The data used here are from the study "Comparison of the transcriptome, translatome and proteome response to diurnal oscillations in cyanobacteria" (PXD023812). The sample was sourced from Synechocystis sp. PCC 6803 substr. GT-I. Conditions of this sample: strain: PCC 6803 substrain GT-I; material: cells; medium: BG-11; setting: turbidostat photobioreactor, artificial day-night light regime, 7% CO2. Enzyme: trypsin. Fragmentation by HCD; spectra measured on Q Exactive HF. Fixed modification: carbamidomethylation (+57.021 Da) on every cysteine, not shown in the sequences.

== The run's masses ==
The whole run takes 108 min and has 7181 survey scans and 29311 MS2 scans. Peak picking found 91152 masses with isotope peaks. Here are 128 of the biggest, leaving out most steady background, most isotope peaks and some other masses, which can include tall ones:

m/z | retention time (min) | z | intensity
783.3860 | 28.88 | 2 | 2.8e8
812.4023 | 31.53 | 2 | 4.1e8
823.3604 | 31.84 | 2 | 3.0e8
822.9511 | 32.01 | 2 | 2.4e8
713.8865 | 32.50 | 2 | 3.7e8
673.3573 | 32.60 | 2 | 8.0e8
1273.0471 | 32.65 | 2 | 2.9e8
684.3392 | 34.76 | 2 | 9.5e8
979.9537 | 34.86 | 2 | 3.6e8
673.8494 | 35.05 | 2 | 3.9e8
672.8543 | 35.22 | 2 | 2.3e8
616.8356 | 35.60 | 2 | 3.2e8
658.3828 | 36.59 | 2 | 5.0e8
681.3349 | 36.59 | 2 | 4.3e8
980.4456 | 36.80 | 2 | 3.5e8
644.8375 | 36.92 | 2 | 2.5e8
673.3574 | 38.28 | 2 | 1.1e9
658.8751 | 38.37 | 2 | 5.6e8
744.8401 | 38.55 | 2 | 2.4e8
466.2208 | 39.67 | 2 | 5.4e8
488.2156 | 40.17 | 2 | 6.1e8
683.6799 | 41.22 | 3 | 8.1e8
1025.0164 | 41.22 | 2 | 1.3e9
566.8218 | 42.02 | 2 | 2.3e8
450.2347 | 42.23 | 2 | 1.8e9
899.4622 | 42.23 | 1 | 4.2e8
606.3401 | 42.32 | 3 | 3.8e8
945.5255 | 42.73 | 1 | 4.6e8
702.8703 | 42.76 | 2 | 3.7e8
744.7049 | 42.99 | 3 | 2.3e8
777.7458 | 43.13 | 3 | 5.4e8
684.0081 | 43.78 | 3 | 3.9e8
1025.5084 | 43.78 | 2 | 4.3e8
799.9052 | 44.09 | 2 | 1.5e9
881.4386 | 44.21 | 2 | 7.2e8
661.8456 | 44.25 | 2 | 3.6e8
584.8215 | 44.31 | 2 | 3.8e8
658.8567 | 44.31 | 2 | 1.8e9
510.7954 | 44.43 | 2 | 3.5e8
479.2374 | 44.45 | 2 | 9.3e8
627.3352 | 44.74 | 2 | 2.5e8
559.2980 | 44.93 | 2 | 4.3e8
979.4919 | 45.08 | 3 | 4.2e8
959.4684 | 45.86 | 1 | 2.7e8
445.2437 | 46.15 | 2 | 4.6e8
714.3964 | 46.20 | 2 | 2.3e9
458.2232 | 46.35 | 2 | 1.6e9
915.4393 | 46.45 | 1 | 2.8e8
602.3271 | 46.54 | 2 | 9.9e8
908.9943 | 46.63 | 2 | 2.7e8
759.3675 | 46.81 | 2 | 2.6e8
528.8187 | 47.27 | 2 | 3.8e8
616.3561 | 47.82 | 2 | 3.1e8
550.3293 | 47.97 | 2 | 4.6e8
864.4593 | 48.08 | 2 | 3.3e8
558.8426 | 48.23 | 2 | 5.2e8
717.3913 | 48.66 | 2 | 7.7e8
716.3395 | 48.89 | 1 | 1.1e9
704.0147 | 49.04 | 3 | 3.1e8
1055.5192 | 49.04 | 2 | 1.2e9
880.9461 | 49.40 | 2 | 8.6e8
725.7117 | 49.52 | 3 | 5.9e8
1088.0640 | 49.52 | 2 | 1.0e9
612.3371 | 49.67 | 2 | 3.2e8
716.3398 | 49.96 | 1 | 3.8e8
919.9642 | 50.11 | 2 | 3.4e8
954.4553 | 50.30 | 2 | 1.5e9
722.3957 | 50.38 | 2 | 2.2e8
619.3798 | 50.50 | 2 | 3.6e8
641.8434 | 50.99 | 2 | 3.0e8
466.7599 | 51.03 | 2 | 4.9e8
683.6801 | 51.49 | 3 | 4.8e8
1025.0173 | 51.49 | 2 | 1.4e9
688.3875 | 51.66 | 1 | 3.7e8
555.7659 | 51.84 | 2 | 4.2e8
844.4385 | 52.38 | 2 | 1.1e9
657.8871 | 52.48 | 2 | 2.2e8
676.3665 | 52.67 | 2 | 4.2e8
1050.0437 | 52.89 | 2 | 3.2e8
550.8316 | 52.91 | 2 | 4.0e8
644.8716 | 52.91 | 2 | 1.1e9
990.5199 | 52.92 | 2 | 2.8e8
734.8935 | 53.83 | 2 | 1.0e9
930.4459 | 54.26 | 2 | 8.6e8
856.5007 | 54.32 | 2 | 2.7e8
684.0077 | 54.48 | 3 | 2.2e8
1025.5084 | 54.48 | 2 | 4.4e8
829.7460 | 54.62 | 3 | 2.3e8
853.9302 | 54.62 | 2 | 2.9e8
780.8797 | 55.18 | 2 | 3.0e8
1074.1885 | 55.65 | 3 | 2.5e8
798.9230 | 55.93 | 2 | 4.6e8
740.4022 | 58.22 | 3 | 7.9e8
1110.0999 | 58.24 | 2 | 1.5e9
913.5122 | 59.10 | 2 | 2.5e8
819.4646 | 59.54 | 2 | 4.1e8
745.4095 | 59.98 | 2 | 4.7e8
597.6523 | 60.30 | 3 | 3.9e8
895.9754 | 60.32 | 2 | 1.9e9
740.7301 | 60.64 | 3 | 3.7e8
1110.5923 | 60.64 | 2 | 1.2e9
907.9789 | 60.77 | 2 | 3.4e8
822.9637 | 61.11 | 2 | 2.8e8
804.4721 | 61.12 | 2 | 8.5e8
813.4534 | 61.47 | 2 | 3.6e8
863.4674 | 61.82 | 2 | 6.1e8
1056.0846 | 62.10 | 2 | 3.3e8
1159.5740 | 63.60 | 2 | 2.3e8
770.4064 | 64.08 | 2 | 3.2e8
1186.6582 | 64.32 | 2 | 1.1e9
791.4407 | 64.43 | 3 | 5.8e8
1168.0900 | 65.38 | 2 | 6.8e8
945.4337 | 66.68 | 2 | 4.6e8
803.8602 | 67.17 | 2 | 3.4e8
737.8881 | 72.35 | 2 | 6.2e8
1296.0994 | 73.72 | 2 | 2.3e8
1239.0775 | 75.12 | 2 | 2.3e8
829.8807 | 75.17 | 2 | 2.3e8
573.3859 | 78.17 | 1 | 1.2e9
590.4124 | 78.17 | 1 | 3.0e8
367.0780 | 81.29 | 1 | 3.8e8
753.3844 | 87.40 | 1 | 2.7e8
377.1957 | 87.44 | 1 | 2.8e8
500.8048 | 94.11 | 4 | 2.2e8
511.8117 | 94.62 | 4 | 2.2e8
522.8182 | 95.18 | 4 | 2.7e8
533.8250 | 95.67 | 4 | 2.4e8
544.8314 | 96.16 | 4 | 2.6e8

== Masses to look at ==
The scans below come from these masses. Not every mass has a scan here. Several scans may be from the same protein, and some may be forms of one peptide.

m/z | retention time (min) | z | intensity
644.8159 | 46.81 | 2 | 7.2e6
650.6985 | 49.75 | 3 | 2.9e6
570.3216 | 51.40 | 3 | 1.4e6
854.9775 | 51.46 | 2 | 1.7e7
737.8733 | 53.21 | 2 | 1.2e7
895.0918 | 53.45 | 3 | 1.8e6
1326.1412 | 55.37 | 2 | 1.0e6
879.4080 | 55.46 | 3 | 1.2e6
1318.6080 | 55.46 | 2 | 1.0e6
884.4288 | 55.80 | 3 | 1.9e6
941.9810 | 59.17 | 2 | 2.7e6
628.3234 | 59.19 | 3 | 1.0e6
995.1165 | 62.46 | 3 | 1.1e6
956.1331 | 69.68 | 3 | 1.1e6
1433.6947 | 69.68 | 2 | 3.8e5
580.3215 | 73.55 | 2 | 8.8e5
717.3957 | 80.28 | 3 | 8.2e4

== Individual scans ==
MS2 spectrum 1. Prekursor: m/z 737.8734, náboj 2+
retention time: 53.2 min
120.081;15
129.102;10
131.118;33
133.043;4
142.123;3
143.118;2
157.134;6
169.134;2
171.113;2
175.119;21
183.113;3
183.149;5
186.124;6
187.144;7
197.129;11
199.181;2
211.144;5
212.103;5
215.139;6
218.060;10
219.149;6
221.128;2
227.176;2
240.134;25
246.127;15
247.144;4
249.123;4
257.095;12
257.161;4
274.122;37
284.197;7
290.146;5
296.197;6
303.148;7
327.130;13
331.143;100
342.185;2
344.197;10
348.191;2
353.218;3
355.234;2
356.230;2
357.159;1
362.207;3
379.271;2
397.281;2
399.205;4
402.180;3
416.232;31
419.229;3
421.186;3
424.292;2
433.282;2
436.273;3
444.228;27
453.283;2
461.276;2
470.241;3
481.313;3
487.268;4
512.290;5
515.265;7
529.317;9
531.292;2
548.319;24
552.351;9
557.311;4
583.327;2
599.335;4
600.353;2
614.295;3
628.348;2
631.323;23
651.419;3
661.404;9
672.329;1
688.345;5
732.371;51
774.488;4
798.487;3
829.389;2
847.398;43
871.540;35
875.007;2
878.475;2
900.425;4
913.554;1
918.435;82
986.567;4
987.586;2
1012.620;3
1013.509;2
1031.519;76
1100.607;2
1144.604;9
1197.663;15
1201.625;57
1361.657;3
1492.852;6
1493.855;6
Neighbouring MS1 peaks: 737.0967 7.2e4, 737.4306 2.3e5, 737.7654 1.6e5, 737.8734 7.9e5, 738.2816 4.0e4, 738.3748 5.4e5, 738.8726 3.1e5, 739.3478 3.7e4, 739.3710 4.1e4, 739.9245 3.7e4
Fragment assignments:
y1: 175.119
y2: 290.146
y3: 421.186
y5: 631.323
y6: 732.371
y7: 847.398
y8: 918.435
y9: 1031.519
y10: 1144.604
y11: 1201.625
y12: 1361.657
b2: 274.122
b3: 331.143
b4: 444.228
b5: 557.311
b6: 628.348
y5-NH3: 614.295
y7-H2O: 829.389
y8-H2O: 900.425
y9-H2O: 1013.509
y12-H2O 2+: 672.329
a2: 246.127
a3: 303.148
a4: 416.232
a5: 529.317
a6: 600.353
int GL-CO: 143.118
int GL: 171.113
int PL-CO: 183.149
int LL-CO: 199.181
int PL: 211.144
int CG: 218.060
int LL: 227.176
int GLL: 284.197
int PLM: 342.185
int GLLA: 355.234
Imm-C(cam): 133.043
Sequence: LCGLLADTPLMDR - confident
Probable second peptide in the scan: ITFVAGKPVVPNDPIIPYIR/3 at m/z 737.10, with b2 215.139, b3 362.207, b4 461.276, y4 548.319, y5 661.404, y6 774.488, y7 871.540, b9 913.554, y8 986.567, b10 1012.620, y9 1100.607, y10 1197.663, y13 1492.852

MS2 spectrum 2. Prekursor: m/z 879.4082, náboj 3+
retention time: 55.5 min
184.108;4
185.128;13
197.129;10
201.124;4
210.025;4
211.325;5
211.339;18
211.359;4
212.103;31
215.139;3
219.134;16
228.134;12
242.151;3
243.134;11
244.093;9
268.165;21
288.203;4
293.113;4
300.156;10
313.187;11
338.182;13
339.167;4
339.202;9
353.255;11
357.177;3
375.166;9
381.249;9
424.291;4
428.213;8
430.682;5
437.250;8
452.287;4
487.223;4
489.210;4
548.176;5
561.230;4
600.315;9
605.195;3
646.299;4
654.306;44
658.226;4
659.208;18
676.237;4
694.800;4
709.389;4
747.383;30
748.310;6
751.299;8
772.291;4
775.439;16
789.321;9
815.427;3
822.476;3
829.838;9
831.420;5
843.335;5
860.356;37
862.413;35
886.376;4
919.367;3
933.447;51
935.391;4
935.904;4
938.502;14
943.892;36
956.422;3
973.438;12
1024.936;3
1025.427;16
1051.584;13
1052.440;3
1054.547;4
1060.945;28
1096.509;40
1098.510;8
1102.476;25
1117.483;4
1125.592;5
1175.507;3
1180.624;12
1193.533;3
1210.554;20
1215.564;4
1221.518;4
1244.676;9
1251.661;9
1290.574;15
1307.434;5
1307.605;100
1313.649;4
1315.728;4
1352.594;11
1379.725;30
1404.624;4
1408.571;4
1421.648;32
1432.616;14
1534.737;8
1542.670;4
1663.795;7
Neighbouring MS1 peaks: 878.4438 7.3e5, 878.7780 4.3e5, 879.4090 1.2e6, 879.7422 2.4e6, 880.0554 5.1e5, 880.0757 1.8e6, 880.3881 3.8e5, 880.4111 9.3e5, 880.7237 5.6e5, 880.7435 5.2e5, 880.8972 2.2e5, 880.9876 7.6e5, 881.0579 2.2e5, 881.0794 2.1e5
Fragment assignments:
y2: 338.182
y3: 437.250
y4: 600.315
y5: 747.383
y6: 862.413
y7: 933.447
y8: 1096.509
y9: 1210.554
y10: 1307.605
y10 2+: 654.306
y11: 1421.648
y12: 1534.737
b2: 185.128
b3: 313.187
b4: 428.213
b7: 789.321
b8: 860.356
b9: 973.438
b10: 1102.476
b11: 1215.564
y9-NH3: 1193.533
y10-NH3: 1290.574
y11-NH3: 1404.624
b7-NH3: 772.291
b8-NH3: 843.335
b9-NH3: 956.422
int NP-CO: 184.108
int NP: 212.103
int IE-CO: 215.139
int IN: 228.134
int IQ: 242.151
int IE: 243.134
int QD: 244.093
int IQD: 357.177
int PNY: 375.166
int NPNY: 489.210
int PNYAD: 561.230
Sequence: AIQDCSNAIEINPNYADFYVYR - confident

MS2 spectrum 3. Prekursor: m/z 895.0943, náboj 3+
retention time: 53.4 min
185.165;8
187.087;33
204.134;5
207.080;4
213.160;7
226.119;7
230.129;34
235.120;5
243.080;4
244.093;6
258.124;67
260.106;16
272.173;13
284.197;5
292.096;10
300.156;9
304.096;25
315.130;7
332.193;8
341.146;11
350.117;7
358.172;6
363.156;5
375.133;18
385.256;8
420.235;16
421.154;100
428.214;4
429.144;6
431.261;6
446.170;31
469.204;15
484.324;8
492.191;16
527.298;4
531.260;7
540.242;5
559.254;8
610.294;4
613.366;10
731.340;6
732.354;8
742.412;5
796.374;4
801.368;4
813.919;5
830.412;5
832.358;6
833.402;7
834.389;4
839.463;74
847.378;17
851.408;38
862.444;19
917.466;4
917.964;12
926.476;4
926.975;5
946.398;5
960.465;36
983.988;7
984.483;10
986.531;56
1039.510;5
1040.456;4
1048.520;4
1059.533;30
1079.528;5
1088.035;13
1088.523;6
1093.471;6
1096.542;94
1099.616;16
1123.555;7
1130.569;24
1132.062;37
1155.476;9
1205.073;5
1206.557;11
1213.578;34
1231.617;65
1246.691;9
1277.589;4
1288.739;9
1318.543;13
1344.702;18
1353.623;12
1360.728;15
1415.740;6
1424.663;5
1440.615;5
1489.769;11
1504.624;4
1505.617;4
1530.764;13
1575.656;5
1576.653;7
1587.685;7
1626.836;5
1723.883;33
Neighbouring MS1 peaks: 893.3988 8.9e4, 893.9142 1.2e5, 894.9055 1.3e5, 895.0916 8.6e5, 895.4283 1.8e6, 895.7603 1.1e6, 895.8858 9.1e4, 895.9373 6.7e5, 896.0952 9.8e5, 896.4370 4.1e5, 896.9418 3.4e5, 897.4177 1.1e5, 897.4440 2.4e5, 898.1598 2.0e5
Fragment assignments:
y2: 272.173
y3: 385.256
y4: 484.324
y5: 613.366
y6: 742.412
y7: 839.463
y7 2+: 420.235
y8: 986.531
y9: 1099.616
y10: 1246.691
y11: 1360.728
y12: 1489.769
y13: 1626.836
y13 2+: 813.919
y14: 1723.883
y14 2+: 862.444
y15 2+: 926.476
y16 2+: 983.988
y18 2+: 1096.542
y19 2+: 1132.062
y20 2+: 1213.578
b2: 258.124
b3: 421.154
b4: 492.191
b20 2+: 1206.557
y15-H2O 2+: 917.466
y15-NH3 2+: 917.964
y17-NH3 2+: 1039.510
y18-NH3 2+: 1088.035
y19-NH3 2+: 1123.555
y20-NH3 2+: 1205.073
a2: 230.129
int VL-CO: 185.165
int VL: 213.160
int PQ: 226.119
int PH: 235.120
int QD: 244.093
int PQD: 341.146
int WM(diox): 350.117
int PQDQ: 469.204
y15 2+ 13C: 926.975
y16 2+ 13C: 984.483
Sequence: AWM(diox)APQDQPHENFIFPEEVLPR - fairly confident

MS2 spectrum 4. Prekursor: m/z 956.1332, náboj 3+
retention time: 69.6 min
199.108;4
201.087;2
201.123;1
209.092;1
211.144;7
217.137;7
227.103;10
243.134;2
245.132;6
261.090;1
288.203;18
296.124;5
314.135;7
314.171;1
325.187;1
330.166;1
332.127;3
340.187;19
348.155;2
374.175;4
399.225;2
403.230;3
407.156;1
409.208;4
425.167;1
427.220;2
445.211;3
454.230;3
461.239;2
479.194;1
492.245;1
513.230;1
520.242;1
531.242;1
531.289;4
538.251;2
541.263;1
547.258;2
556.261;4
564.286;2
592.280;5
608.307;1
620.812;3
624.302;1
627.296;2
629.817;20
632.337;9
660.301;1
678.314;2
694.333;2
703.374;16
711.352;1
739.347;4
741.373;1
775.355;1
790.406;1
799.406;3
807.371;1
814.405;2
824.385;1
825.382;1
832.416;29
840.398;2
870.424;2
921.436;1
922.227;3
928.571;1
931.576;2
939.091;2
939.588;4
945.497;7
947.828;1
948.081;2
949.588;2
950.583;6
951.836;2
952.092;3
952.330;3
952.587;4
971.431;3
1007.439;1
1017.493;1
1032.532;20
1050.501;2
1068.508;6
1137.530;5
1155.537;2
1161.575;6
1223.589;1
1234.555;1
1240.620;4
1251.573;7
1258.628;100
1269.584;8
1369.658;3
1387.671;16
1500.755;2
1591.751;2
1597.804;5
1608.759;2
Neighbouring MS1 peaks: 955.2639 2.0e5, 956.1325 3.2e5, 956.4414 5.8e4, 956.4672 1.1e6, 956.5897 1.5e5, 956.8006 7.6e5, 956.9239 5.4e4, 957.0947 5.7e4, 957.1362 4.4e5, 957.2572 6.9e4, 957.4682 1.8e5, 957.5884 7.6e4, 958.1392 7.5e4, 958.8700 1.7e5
Fragment assignments:
y2: 288.203
y3: 403.230
y4: 531.289
y5: 632.337
y6: 703.374
y7: 832.416
y8: 945.497
y9: 1032.532
y10: 1161.575
y11: 1258.628
y11 2+: 629.817
y12: 1387.671
y12 2+: 694.333
y13: 1500.755
y14: 1597.804
y14 2+: 799.406
b2: 245.132
b3: 374.175
b4: 445.211
b5: 592.280
b6: 739.347
b7: 840.398
b9: 1068.508
b10: 1155.537
b11: 1269.584
b14: 1608.759
y7-H2O: 814.405
y11-H2O: 1240.620
y11-H2O 2+: 620.812
y12-H2O: 1369.658
y14-H2O 2+: 790.406
b9-H2O: 1050.501
b10-H2O: 1137.530
b11-H2O: 1251.573
a2: 217.137
a5: 564.286
a6: 711.352
int EP-CO: 199.108
int EA: 201.087
int LS: 201.123
int EP-H2O: 209.092
int PL: 211.144
int EP: 227.103
int LE: 243.134
int ME: 261.090
int PES-H2O: 296.124
int PES: 314.135
int IEA: 314.171
int NPL: 325.187
int TDL: 330.166
int MEA: 332.127
int PLE: 340.187
int EAF: 348.155
int PESI: 427.220
int NPLE: 454.230
int MEAF: 479.194
int PESIE: 556.261
int PESIEA: 627.296
Sequence: LMEAFFTDLSNPLEPESIEATQDLR - confident

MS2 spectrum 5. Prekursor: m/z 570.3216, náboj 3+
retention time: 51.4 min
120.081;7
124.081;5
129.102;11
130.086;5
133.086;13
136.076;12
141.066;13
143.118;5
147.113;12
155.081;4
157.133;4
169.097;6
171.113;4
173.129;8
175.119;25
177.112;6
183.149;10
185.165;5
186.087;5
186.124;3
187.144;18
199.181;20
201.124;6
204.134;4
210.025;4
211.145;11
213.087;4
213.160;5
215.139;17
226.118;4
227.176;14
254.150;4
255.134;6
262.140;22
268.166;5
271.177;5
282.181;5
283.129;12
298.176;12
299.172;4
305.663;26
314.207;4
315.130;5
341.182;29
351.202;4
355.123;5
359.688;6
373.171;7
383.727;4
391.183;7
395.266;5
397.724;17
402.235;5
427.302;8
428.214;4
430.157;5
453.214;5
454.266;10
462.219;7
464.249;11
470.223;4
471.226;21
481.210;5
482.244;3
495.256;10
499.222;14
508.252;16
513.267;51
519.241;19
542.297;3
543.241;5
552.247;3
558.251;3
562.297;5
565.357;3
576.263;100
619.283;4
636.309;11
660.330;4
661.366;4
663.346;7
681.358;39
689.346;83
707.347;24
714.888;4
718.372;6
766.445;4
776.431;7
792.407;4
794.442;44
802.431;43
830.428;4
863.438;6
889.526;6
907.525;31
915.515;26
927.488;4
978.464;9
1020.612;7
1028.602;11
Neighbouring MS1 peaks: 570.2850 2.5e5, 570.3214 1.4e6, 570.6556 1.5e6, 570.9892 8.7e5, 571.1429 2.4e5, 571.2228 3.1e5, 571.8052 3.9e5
Fragment assignments:
y1: 147.113
y2: 262.140
y3: 391.183
y4: 462.219
y5: 519.241
y6: 576.263
y7: 689.346
y8: 802.431
y9: 915.515
y10: 1028.602
b2: 211.145
b3: 298.176
b5: 513.267
b7: 681.358
b8: 794.442
b9: 907.525
b10: 1020.612
y1-H2O: 129.102
y1-NH3: 130.086
y3-H2O: 373.171
y6-H2O: 558.251
b5-H2O: 495.256
b7-H2O: 663.346
b8-H2O: 776.431
a2: 183.149
a8: 766.445
int IG-CO: 143.118
int PA: 169.097
int IG: 171.113
int LS-CO: 173.129
int GGA: 186.087
int IL-CO: 199.181
int LS: 201.124
int QP: 226.118
int IL: 227.176
int PAI: 282.181
int IGGA: 299.172
int GGAE: 315.130
int PAIL: 395.266
Sequence: PLSSQPAILIIGGAEDK - confident

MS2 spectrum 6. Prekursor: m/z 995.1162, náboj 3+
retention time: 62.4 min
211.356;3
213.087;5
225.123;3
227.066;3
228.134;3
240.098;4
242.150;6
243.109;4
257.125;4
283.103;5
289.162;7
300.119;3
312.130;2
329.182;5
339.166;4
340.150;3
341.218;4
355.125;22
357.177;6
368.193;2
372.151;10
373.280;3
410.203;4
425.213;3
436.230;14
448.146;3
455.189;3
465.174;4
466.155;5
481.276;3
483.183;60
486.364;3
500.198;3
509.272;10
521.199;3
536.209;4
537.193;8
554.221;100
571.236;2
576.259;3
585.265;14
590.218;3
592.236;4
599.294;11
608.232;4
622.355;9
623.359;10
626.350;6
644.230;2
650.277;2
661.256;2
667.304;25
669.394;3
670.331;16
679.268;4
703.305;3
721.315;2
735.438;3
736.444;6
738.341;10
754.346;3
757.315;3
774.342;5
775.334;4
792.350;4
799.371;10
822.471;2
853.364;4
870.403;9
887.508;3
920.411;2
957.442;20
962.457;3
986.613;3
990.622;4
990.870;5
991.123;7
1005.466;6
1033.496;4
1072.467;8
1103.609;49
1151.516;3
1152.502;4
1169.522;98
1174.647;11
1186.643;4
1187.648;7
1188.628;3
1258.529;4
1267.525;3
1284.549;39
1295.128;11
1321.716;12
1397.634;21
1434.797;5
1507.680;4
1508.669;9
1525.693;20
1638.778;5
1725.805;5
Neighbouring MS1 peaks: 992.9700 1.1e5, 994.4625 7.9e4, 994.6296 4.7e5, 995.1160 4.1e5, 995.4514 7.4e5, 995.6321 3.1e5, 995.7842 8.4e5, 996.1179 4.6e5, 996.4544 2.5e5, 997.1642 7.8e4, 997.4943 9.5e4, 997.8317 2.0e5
Fragment assignments:
y2: 289.162
y3: 436.230
y4: 599.294
y5: 670.331
y6: 799.371
y7: 870.403
y8: 957.442
y9: 1072.467
y10: 1169.522
y10 2+: 585.265
y11: 1284.549
y12: 1397.634
y13: 1525.693
y14: 1638.778
y15: 1725.805
b2: 227.066
b3: 355.125
b4: 483.183
b5: 554.221
b6: 667.304
b7: 738.341
b8: 853.364
b11: 1258.529
y10-H2O: 1151.516
y10-NH3: 1152.502
y10-H2O 2+: 576.259
y11-NH3: 1267.525
y13-H2O: 1507.680
y13-NH3: 1508.669
y13-H2O 2+: 754.346
b4-H2O: 465.174
b4-NH3: 466.155
b5-H2O: 536.209
b5-NH3: 537.193
b6-NH3: 650.277
b7-NH3: 721.315
a4: 455.189
int DP: 213.087
int IQ: 242.150
int NQ: 243.109
int QQ: 257.125
int PDS: 300.119
int QSI: 329.182
int QLD: 357.177
int DQQ: 372.151
int PDSAE: 500.198
int DYNQ: 521.199
int PDSAEA: 571.236
Sequence: (pyro)-QDQQALADYNQSIQLDPDSAEAYFNR - confident

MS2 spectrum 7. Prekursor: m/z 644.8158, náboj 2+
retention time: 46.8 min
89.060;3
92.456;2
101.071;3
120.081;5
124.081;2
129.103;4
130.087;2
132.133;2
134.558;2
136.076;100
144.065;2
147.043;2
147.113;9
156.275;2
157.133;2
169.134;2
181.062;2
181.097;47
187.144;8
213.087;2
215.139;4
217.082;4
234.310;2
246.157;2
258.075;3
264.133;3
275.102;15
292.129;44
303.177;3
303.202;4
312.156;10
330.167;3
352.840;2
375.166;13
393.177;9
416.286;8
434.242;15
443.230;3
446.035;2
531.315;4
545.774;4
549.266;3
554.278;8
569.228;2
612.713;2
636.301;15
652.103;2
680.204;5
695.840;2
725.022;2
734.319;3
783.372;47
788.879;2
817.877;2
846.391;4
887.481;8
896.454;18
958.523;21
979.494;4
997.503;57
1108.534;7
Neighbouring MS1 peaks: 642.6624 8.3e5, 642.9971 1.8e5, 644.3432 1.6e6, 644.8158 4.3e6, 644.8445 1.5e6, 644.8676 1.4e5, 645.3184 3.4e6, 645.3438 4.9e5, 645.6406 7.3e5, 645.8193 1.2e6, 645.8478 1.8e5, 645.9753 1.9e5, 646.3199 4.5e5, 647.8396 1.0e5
Fragment assignments:
y1: 147.113
y3: 303.202
y4: 434.242
y5: 549.266
y6: 636.301
y7: 783.372
y8: 896.454
y9: 997.503
b2: 292.129
b3: 393.177
y1-H2O: 129.103
y1-NH3: 130.087
y9-H2O: 979.494
y10-NH3: 1108.534
y10-H2O 2+: 554.278
b2-NH3: 275.102
b3-H2O: 375.166
a2: 264.133
int TI-CO: 187.144
int TI: 215.139
Imm-Q: 101.071
Imm-F: 120.081
Imm-Y: 136.076
Sequence: YQTIFSDMGVK - confident

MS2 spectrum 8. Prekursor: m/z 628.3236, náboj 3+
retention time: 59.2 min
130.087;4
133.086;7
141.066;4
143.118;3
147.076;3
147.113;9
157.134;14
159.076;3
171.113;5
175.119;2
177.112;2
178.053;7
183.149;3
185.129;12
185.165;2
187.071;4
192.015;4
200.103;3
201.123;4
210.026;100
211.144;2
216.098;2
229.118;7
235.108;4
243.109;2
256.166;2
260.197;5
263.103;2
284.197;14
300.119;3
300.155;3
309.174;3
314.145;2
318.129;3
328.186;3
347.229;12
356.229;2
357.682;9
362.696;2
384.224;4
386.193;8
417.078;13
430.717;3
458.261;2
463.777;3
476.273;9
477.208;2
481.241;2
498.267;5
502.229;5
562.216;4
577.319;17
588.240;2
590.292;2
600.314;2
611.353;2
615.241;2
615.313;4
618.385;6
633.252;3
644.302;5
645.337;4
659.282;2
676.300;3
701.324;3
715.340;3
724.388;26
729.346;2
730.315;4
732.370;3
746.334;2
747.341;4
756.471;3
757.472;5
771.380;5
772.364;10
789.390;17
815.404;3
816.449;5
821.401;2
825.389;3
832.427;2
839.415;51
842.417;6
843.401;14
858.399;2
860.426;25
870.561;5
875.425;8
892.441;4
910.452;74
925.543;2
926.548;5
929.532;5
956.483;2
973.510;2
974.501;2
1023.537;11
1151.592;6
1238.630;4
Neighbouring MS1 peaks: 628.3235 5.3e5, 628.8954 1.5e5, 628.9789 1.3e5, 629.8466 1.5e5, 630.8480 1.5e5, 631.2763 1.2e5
Fragment assignments:
y1: 147.113
y2: 260.197
y3: 347.229
y4: 476.273
y5: 577.319
y6: 724.388
y6 2+: 362.696
y7: 839.415
y8: 910.452
y9: 1023.537
y11: 1151.592
y12: 1238.630
b2: 185.129
b3: 256.166
b4: 384.224
b5: 498.267
b6: 645.337
b7: 732.370
b8: 789.390
b9: 860.426
b10: 973.510
y1-NH3: 130.087
y4-H2O: 458.261
y7-H2O: 821.401
y8-H2O: 892.441
b5-NH3: 481.241
b7-NH3: 715.340
b8-H2O: 771.380
b8-NH3: 772.364
b9-H2O: 842.417
b9-NH3: 843.401
b10-NH3: 956.483
a2: 157.134
a4: 356.229
a9: 832.427
int AD-CO: 159.076
int AD: 187.071
int AQ: 200.103
int SI: 201.123
int SGA: 216.098
int FS: 235.108
int QN: 243.109
int DF: 263.103
int TES-H2O: 300.119
int IAD: 300.155
int AQN: 314.145
int TES: 318.129
int QNFS: 477.208
Sequence: LAAQNFSGAIADFTESIK - confident

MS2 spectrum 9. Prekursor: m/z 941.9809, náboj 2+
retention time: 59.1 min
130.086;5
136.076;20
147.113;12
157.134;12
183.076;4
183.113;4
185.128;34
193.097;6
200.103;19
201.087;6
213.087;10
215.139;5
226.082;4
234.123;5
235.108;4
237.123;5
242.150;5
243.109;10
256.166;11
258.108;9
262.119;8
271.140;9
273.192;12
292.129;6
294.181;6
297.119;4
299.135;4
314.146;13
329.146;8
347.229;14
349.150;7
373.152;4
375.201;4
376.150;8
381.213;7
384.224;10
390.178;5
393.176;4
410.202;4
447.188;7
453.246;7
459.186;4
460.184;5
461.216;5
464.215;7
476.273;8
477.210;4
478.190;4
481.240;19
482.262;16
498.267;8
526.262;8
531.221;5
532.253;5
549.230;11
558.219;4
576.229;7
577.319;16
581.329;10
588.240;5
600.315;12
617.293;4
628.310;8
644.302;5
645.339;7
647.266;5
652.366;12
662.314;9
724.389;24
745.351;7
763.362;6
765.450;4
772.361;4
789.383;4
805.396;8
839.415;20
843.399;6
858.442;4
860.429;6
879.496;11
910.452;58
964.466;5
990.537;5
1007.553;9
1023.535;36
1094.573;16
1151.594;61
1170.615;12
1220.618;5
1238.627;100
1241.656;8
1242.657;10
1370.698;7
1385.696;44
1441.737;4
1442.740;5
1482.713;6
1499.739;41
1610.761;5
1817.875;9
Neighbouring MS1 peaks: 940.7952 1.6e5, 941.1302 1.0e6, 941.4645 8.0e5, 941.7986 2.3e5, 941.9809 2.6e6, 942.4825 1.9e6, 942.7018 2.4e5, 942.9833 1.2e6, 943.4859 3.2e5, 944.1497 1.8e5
Same neutral mass as scan 8, at another charge and at about the same time. The peaks in common include that scan's y4, y5, y6, y7, y8, y9, y11 and y12.
Fragment assignments:
y1: 147.113
y3: 347.229
y4: 476.273
y5: 577.319
y6: 724.389
y7: 839.415
y8: 910.452
y9: 1023.535
y10: 1094.573
y11: 1151.594
y12: 1238.627
y13: 1385.696
y14: 1499.739
b2: 185.128
b3: 256.166
b4: 384.224
b5: 498.267
b6: 645.339
b8: 789.383
b9: 860.429
y1-NH3: 130.086
y12-H2O: 1220.618
y14-NH3: 1482.713
y15-NH3: 1610.761
y15-H2O 2+: 805.396
b5-NH3: 481.240
b6-NH3: 628.310
b8-NH3: 772.361
b9-NH3: 843.399
a2: 157.134
int AQ: 200.103
int NF-CO: 234.123
int FS: 235.108
int GAI: 242.150
int QN: 243.109
int NF: 262.119
int AAQ: 271.140
int FSG: 292.129
int AQN: 314.146
int NFS: 349.150
int QNF: 390.178
int AQNF: 461.216
int QNFS: 477.210
Sequence: LAAQNFSGAIADFTESIK - confident

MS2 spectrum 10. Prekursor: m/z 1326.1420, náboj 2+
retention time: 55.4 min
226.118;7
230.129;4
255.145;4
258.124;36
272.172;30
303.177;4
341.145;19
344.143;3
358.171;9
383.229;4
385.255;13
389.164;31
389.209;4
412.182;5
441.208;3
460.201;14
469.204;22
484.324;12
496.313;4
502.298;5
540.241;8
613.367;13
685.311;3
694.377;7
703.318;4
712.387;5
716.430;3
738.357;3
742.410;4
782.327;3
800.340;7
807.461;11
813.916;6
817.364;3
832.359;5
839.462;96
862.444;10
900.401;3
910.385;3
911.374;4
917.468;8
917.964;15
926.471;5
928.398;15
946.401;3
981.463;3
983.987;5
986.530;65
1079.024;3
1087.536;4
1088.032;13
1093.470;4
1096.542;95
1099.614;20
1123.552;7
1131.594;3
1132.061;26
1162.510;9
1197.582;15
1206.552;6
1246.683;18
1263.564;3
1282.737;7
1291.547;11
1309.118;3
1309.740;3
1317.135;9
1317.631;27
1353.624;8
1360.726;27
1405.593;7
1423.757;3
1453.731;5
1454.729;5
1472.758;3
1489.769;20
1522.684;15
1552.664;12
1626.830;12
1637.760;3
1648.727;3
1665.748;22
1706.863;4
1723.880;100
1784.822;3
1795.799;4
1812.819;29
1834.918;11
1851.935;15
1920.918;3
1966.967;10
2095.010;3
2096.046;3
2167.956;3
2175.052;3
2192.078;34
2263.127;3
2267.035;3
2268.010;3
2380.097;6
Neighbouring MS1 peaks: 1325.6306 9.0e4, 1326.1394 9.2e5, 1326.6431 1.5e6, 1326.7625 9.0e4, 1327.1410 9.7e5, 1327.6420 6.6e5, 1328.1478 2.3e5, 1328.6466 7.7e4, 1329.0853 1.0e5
Relative to scan 3, this peptide measures about 31.99 Da lighter. The peaks in common include scan 3's y13, y13 2+, y14, y14 2+, y15 2+, y16 2+, y18 2+ and y19 2+. Shifted by that mass, divided by the ion's charge: that scan's b3 to 389.164, b4 to 460.201, y20 2+ to 1197.582.
Fragment assignments:
y2: 272.172
y3: 385.255
y4: 484.324
y5: 613.367
y6: 742.410
y7: 839.462
y8: 986.530
y9: 1099.614
y10: 1246.683
y11: 1360.726
y12: 1489.769
y13: 1626.830
y13 2+: 813.916
y14: 1723.880
y14 2+: 862.444
y15: 1851.935
y15 2+: 926.471
y16: 1966.967
y16 2+: 983.987
y17: 2095.010
y18: 2192.078
y18 2+: 1096.542
y19: 2263.127
y19 2+: 1132.061
y20 2+: 1197.582
b2: 258.124
b3: 389.164
b4: 460.201
b6: 685.311
b7: 800.340
b8: 928.398
b10: 1162.510
b11: 1291.547
b12: 1405.593
b13: 1552.664
b14: 1665.748
b15: 1812.819
b18: 2167.956
b19: 2267.035
b20: 2380.097
y2-NH3: 255.145
y14-NH3: 1706.863
y15-NH3: 1834.918
y15-H2O 2+: 917.468
y15-NH3 2+: 917.964
y18-NH3: 2175.052
y18-H2O 2+: 1087.536
y18-NH3 2+: 1088.032
y19-NH3 2+: 1123.552
b7-H2O: 782.327
b8-H2O: 910.385
b8-NH3: 911.374
b14-NH3: 1648.727
b15-NH3: 1795.799
a2: 230.129
a8: 900.401
a11: 1263.564
a14: 1637.760
a15: 1784.822
precursor-H2O 2+: 1317.135
precursor-NH3 2+: 1317.631
int PQ: 226.118
int PQD: 341.145
int APQD: 412.182
int PQDQ: 469.204
int PQDQPH: 703.318
int PHENFI: 738.357
Sequence: AWMAPQDQPHENFIFPEEVLPR - confident

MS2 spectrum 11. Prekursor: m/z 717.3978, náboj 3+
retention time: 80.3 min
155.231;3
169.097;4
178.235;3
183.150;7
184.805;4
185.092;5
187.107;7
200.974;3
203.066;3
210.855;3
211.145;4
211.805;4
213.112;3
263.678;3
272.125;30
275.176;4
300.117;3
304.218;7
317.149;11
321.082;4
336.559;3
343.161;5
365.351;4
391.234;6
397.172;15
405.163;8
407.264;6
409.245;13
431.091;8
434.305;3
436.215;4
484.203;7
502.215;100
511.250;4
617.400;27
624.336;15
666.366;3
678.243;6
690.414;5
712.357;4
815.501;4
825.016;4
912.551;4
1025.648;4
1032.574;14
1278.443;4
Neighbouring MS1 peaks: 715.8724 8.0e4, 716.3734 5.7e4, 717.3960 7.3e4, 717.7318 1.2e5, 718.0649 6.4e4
Fragment assignments:
y4: 405.163
y5: 502.215
y7: 712.357
b3: 272.125
b4: 343.161
b6: 511.250
b7: 624.336
b11: 1032.574
y2-H2O: 203.066
y5-H2O: 484.203
a2: 187.107
int AP: 169.097
int LP-CO: 183.150
int PS: 185.092
int LP: 211.145
int PSD: 300.117
int PPSD: 397.172
int PPVL: 407.264
int PPLT: 409.245
int PPVLPI: 617.400
Sequence: DVGAPALPPLTPPVLPIPPSDS - fairly confident

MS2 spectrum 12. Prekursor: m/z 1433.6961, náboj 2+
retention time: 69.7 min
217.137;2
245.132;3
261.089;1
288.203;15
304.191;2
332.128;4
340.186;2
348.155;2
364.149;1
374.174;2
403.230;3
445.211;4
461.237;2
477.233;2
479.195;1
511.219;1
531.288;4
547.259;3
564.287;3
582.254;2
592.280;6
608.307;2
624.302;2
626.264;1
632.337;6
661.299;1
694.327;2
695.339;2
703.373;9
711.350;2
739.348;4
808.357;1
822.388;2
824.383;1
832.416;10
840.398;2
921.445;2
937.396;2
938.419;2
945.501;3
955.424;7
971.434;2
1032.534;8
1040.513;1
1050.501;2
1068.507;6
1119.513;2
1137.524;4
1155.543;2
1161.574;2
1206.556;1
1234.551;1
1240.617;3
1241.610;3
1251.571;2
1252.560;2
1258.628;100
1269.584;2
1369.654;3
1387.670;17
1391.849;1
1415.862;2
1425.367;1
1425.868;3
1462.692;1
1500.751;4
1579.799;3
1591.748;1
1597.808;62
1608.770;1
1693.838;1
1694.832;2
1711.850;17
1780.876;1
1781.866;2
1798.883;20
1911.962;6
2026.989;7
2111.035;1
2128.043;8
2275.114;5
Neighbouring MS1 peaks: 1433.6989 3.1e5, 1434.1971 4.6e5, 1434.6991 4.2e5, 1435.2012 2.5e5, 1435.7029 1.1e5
Same neutral mass as scan 4, in a different charge state and at about the same time. Shared peaks include scan 4's y7, y8, y9, y10, y11, y12, y13 and y14.
Fragment assignments:
y2: 288.203
y3: 403.230
y4: 531.288
y5: 632.337
y6: 703.373
y7: 832.416
y8: 945.501
y9: 1032.534
y10: 1161.574
y11: 1258.628
y12: 1387.670
y13: 1500.751
y14: 1597.808
y15: 1711.850
y16: 1798.883
y17: 1911.962
y18: 2026.989
y19: 2128.043
y20: 2275.114
b2: 245.132
b3: 374.174
b4: 445.211
b5: 592.280
b6: 739.348
b7: 840.398
b8: 955.424
b9: 1068.507
b10: 1155.543
b11: 1269.584
b14: 1608.770
y11-H2O: 1240.617
y11-NH3: 1241.610
y12-H2O: 1369.654
y14-H2O: 1579.799
y15-H2O: 1693.838
y15-NH3: 1694.832
y16-H2O: 1780.876
y16-NH3: 1781.866
b7-H2O: 822.388
b9-H2O: 1050.501
b10-H2O: 1137.524
b11-H2O: 1251.571
b11-NH3: 1252.560
b13-NH3: 1462.692
b14-NH3: 1591.748
a2: 217.137
a5: 564.287
a6: 711.350
a9: 1040.513
int ME: 261.089
int MEA: 332.128
int PLE: 340.186
int EAF: 348.155
int FTD: 364.149
int FTDL: 477.233
int MEAF: 479.195
int FFTD: 511.219
Sequence: LMEAFFTDLSNPLEPESIEATQDLR - confident

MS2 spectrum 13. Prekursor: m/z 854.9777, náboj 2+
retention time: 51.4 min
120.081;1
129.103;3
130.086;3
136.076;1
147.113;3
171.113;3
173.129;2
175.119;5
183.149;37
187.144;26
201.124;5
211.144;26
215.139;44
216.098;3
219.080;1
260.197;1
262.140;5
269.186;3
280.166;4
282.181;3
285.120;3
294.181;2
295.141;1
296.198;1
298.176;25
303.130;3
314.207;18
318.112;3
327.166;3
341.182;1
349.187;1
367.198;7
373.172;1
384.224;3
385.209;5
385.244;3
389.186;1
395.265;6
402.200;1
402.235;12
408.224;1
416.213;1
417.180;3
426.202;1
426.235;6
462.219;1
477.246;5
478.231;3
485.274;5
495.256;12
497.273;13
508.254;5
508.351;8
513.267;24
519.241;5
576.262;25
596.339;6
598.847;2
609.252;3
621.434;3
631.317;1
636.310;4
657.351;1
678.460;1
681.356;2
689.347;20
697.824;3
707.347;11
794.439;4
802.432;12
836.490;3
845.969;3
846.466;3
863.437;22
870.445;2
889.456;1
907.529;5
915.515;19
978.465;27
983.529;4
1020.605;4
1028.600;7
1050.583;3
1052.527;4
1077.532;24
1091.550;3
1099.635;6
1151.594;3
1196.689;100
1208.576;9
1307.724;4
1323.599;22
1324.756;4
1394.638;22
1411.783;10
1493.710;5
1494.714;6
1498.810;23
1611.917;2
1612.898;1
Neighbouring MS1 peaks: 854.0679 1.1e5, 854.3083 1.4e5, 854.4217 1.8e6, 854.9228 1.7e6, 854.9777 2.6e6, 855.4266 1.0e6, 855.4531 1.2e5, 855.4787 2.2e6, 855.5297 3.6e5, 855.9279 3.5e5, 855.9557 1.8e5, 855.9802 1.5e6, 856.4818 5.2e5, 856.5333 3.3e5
Same neutral mass as scan 5, at another charge and at about the same time. Recurring here: scan 5's y2, y4, y5, y6, y7, y8, y9 and y10.
Fragment assignments:
y1: 147.113
y2: 262.140
y4: 462.219
y5: 519.241
y6: 576.262
y7: 689.347
y8: 802.432
y9: 915.515
y10: 1028.600
y11: 1099.635
y12: 1196.689
y12 2+: 598.847
y13: 1324.756
y14: 1411.783
y15: 1498.810
b2: 211.144
b3: 298.176
b4: 385.209
b5: 513.267
b7: 681.356
b8: 794.439
b9: 907.529
b10: 1020.605
y1-H2O: 129.103
y1-NH3: 130.086
y3-H2O: 373.172
y13-NH3: 1307.724
b3-H2O: 280.166
b4-H2O: 367.198
b5-H2O: 495.256
a2: 183.149
a5: 485.274
precursor-H2O 2+: 845.969
precursor-NH3 2+: 846.466
int IG: 171.113
int LS-CO: 173.129
int LS: 201.124
int SQ: 216.098
int PAI: 282.181
int SSQ-H2O: 285.120
int SSQ: 303.130
int PAIL: 395.265
int LSSQ: 416.213
int PAILI: 508.351
int PAILII: 621.434
Sequence: PLSSQPAILIIGGAEDK - confident

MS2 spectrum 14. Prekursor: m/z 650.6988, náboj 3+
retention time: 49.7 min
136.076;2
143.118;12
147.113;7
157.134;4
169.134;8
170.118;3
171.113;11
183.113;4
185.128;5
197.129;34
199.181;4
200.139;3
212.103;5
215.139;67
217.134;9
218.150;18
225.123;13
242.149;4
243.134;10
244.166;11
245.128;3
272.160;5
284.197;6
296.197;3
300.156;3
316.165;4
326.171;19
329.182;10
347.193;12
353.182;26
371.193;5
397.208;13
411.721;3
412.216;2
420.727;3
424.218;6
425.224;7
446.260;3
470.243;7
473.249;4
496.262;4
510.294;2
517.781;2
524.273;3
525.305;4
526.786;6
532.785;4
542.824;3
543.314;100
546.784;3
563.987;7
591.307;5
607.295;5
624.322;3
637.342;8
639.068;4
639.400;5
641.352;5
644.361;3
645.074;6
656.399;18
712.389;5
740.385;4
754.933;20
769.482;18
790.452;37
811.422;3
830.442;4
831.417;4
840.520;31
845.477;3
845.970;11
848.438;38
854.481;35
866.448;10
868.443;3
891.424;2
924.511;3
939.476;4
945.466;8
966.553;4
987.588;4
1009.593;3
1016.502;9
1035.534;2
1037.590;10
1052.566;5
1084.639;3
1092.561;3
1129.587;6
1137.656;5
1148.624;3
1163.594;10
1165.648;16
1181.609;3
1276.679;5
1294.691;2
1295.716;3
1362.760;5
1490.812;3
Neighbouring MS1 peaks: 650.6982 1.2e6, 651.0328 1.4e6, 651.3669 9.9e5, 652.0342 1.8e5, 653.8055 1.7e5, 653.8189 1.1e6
Fragment assignments:
y1: 147.113
y2: 218.150
y3: 347.193
y4: 446.260
y5: 543.314
y5 2+: 272.160
y6: 656.399
y7: 769.482
y8: 840.520
y9: 987.588
y10: 1084.639
y10 2+: 542.824
y14 2+: 754.933
y15 2+: 790.452
y16 2+: 854.481
b2: 243.134
b3: 371.193
b8: 866.448
b11: 1181.609
b11 2+: 591.307
b12: 1294.691
y2-H2O: 200.139
y3-H2O: 329.182
y5-H2O: 525.305
y16-H2O 2+: 845.477
y16-NH3 2+: 845.970
b2-H2O: 225.123
b3-H2O: 353.182
b4-H2O: 424.218
b6-H2O: 637.342
b8-H2O: 848.438
b9-H2O 2+: 473.249
b10-H2O: 1092.561
b10-H2O 2+: 546.784
b11-H2O: 1163.594
b12-H2O: 1276.679
a2: 215.139
int AL-CO: 157.134
int PV-CO: 169.134
int AL: 185.128
int PV: 197.129
int PN: 212.103
int PF-CO: 217.134
int IQ: 242.149
int PF: 245.128
int VEA: 300.156
int PFA: 316.165
int PVE: 326.171
int PVEA: 397.208
int GRPN: 425.224
Sequence: EIQAGRPNPFALIPVEAK - confident
Probable second peptide in the scan: AVLADWEASIPK/2 at m/z 650.35, with b2 171.113, y2 244.166, b3 284.197, y6 644.361, y7 830.442, y8 945.466, y9 1016.502, y10 1129.587

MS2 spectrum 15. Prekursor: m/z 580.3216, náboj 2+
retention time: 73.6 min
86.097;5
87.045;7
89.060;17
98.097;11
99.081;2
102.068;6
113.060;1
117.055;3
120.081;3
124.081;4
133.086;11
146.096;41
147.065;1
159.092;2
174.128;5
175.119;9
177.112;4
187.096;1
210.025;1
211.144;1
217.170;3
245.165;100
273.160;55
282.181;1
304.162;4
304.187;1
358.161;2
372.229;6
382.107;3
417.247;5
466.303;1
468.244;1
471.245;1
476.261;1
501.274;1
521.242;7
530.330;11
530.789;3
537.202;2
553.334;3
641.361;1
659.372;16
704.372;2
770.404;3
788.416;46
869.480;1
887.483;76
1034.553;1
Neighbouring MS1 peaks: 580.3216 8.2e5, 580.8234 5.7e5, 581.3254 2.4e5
Fragment assignments:
y1: 175.119
y2: 304.162
y3: 417.247
y4: 530.330
y5: 659.372
y6: 788.416
y7: 887.483
y8: 1034.553
b2: 273.160
b3: 372.229
b4: 501.274
y5-H2O: 641.361
y6-H2O: 770.404
y7-H2O: 869.480
a1: 98.097
a2: 245.165
int VEE: 358.161
int VEEL: 471.245
Imm-L/I: 86.097
Imm-F: 120.081
Sequence: (+26)-VFVEELIER - leaning

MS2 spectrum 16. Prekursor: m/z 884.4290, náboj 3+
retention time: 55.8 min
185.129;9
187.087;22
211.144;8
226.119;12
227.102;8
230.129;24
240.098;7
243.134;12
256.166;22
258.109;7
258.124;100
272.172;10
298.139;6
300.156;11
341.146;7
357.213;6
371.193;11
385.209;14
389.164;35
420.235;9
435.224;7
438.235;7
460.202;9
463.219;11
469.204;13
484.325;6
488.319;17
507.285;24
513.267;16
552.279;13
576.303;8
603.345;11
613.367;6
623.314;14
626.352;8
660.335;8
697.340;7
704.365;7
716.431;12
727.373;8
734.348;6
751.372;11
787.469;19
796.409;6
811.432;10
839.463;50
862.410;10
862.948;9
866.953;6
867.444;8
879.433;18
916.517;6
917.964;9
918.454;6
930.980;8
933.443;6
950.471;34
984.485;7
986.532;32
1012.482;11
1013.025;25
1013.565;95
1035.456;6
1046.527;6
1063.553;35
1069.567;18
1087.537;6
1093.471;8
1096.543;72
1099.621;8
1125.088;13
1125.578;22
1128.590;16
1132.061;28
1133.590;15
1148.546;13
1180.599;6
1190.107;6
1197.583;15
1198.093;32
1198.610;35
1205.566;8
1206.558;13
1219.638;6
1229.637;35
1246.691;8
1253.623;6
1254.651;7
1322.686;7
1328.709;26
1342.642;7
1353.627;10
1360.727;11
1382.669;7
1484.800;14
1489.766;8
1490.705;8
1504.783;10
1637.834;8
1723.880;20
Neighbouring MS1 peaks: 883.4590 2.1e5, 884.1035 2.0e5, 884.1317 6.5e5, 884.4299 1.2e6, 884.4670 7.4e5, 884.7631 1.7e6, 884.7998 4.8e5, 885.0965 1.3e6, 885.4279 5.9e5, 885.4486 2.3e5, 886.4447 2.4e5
The same neutral mass as scan 10, in a different charge state and at about the same time. Shared peaks include scan 10's y9, y10, y11, y12, y14, y18 2+, y19 2+ and y20 2+.
Fragment assignments:
y2: 272.172
y4: 484.325
y5: 613.367
y7: 839.463
y7 2+: 420.235
y8: 986.532
y9: 1099.621
y10: 1246.691
y11: 1360.727
y12: 1489.766
y14: 1723.880
y18 2+: 1096.543
y19 2+: 1132.061
y20 2+: 1197.583
b2: 258.124
b3: 389.164
b4: 460.202
y15-NH3 2+: 917.964
y18-H2O 2+: 1087.537
a2: 230.129
int PQD: 341.146
int PQDQ: 469.204
y20 2+ 13C: 1198.093
Sequence: AWMAPQDQPHENFIFPEEVLPR - confident
Probable second peptide in the scan: AAIEQIFQQHGVVTDPEAIDTLVR/3 at m/z 884.13, with b3 256.166, b4 385.209, y4 488.319, b5 513.267, y5 603.345, b6 626.352, y6 716.431, y7 787.469, y8 916.517, y9 1013.565, y10 1128.590, y11 1229.637, b12 1322.686, y12 1328.709, y14 1484.800, b15 1637.834

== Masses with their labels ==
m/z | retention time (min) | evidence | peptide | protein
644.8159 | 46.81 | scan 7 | YQTIFSDMGVK | cphB
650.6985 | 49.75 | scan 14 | EIQAGRPNPFALIPVEAK | Sll1949 protein (P73819)
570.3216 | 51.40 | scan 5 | PLSSQPAILIIGGAEDK | cphB
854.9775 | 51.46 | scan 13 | PLSSQPAILIIGGAEDK | cphB
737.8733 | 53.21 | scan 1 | LCGLLADTPLMDR | cphB
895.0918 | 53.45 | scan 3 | AWM(diox)APQDQPHENFIFPEEVLPR | psbD
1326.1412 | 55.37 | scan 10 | AWMAPQDQPHENFIFPEEVLPR | psbD
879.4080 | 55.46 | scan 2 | AIQDCSNAIEINPNYADFYVYR | mom72
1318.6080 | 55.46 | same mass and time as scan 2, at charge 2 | AIQDCSNAIEINPNYADFYVYR | mom72
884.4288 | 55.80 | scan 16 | AWMAPQDQPHENFIFPEEVLPR | psbD
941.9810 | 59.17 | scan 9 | LAAQNFSGAIADFTESIK | mom72
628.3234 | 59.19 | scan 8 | LAAQNFSGAIADFTESIK | mom72
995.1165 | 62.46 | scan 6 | (pyro)-QDQQALADYNQSIQLDPDSAEAYFNR | mom72
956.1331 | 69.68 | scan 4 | LMEAFFTDLSNPLEPESIEATQDLR | Slr1240 protein (P73497)
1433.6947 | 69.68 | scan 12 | LMEAFFTDLSNPLEPESIEATQDLR | Slr1240 protein (P73497)
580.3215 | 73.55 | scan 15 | (+26)-VFVEELIER (uncertain) | Slr1240 protein (P73497), if the peptide is right
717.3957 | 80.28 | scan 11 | DVGAPALPPLTPPVLPIPPSDS | Sll1949 protein (P73819)

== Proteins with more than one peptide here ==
- Scans 1, 5, 7 and 13: 3 peptides of Cyanophycinase (cphB, P73832). These scans cover residues 2-18, 56-66 and 104-116 of its 271 residues.
- Scans 2, 6, 8 and 9: 3 peptides of Mitochondrial outer membrane 72K protein (mom72, P72802). These scans cover residues 53-70, 129-150 and 193-218 of its 266 residues.
- Scans 11 and 14: 2 peptides of Sll1949 protein (sll1949, P73819). These scans cover residues 77-94 and 226-247 of its 247 residues.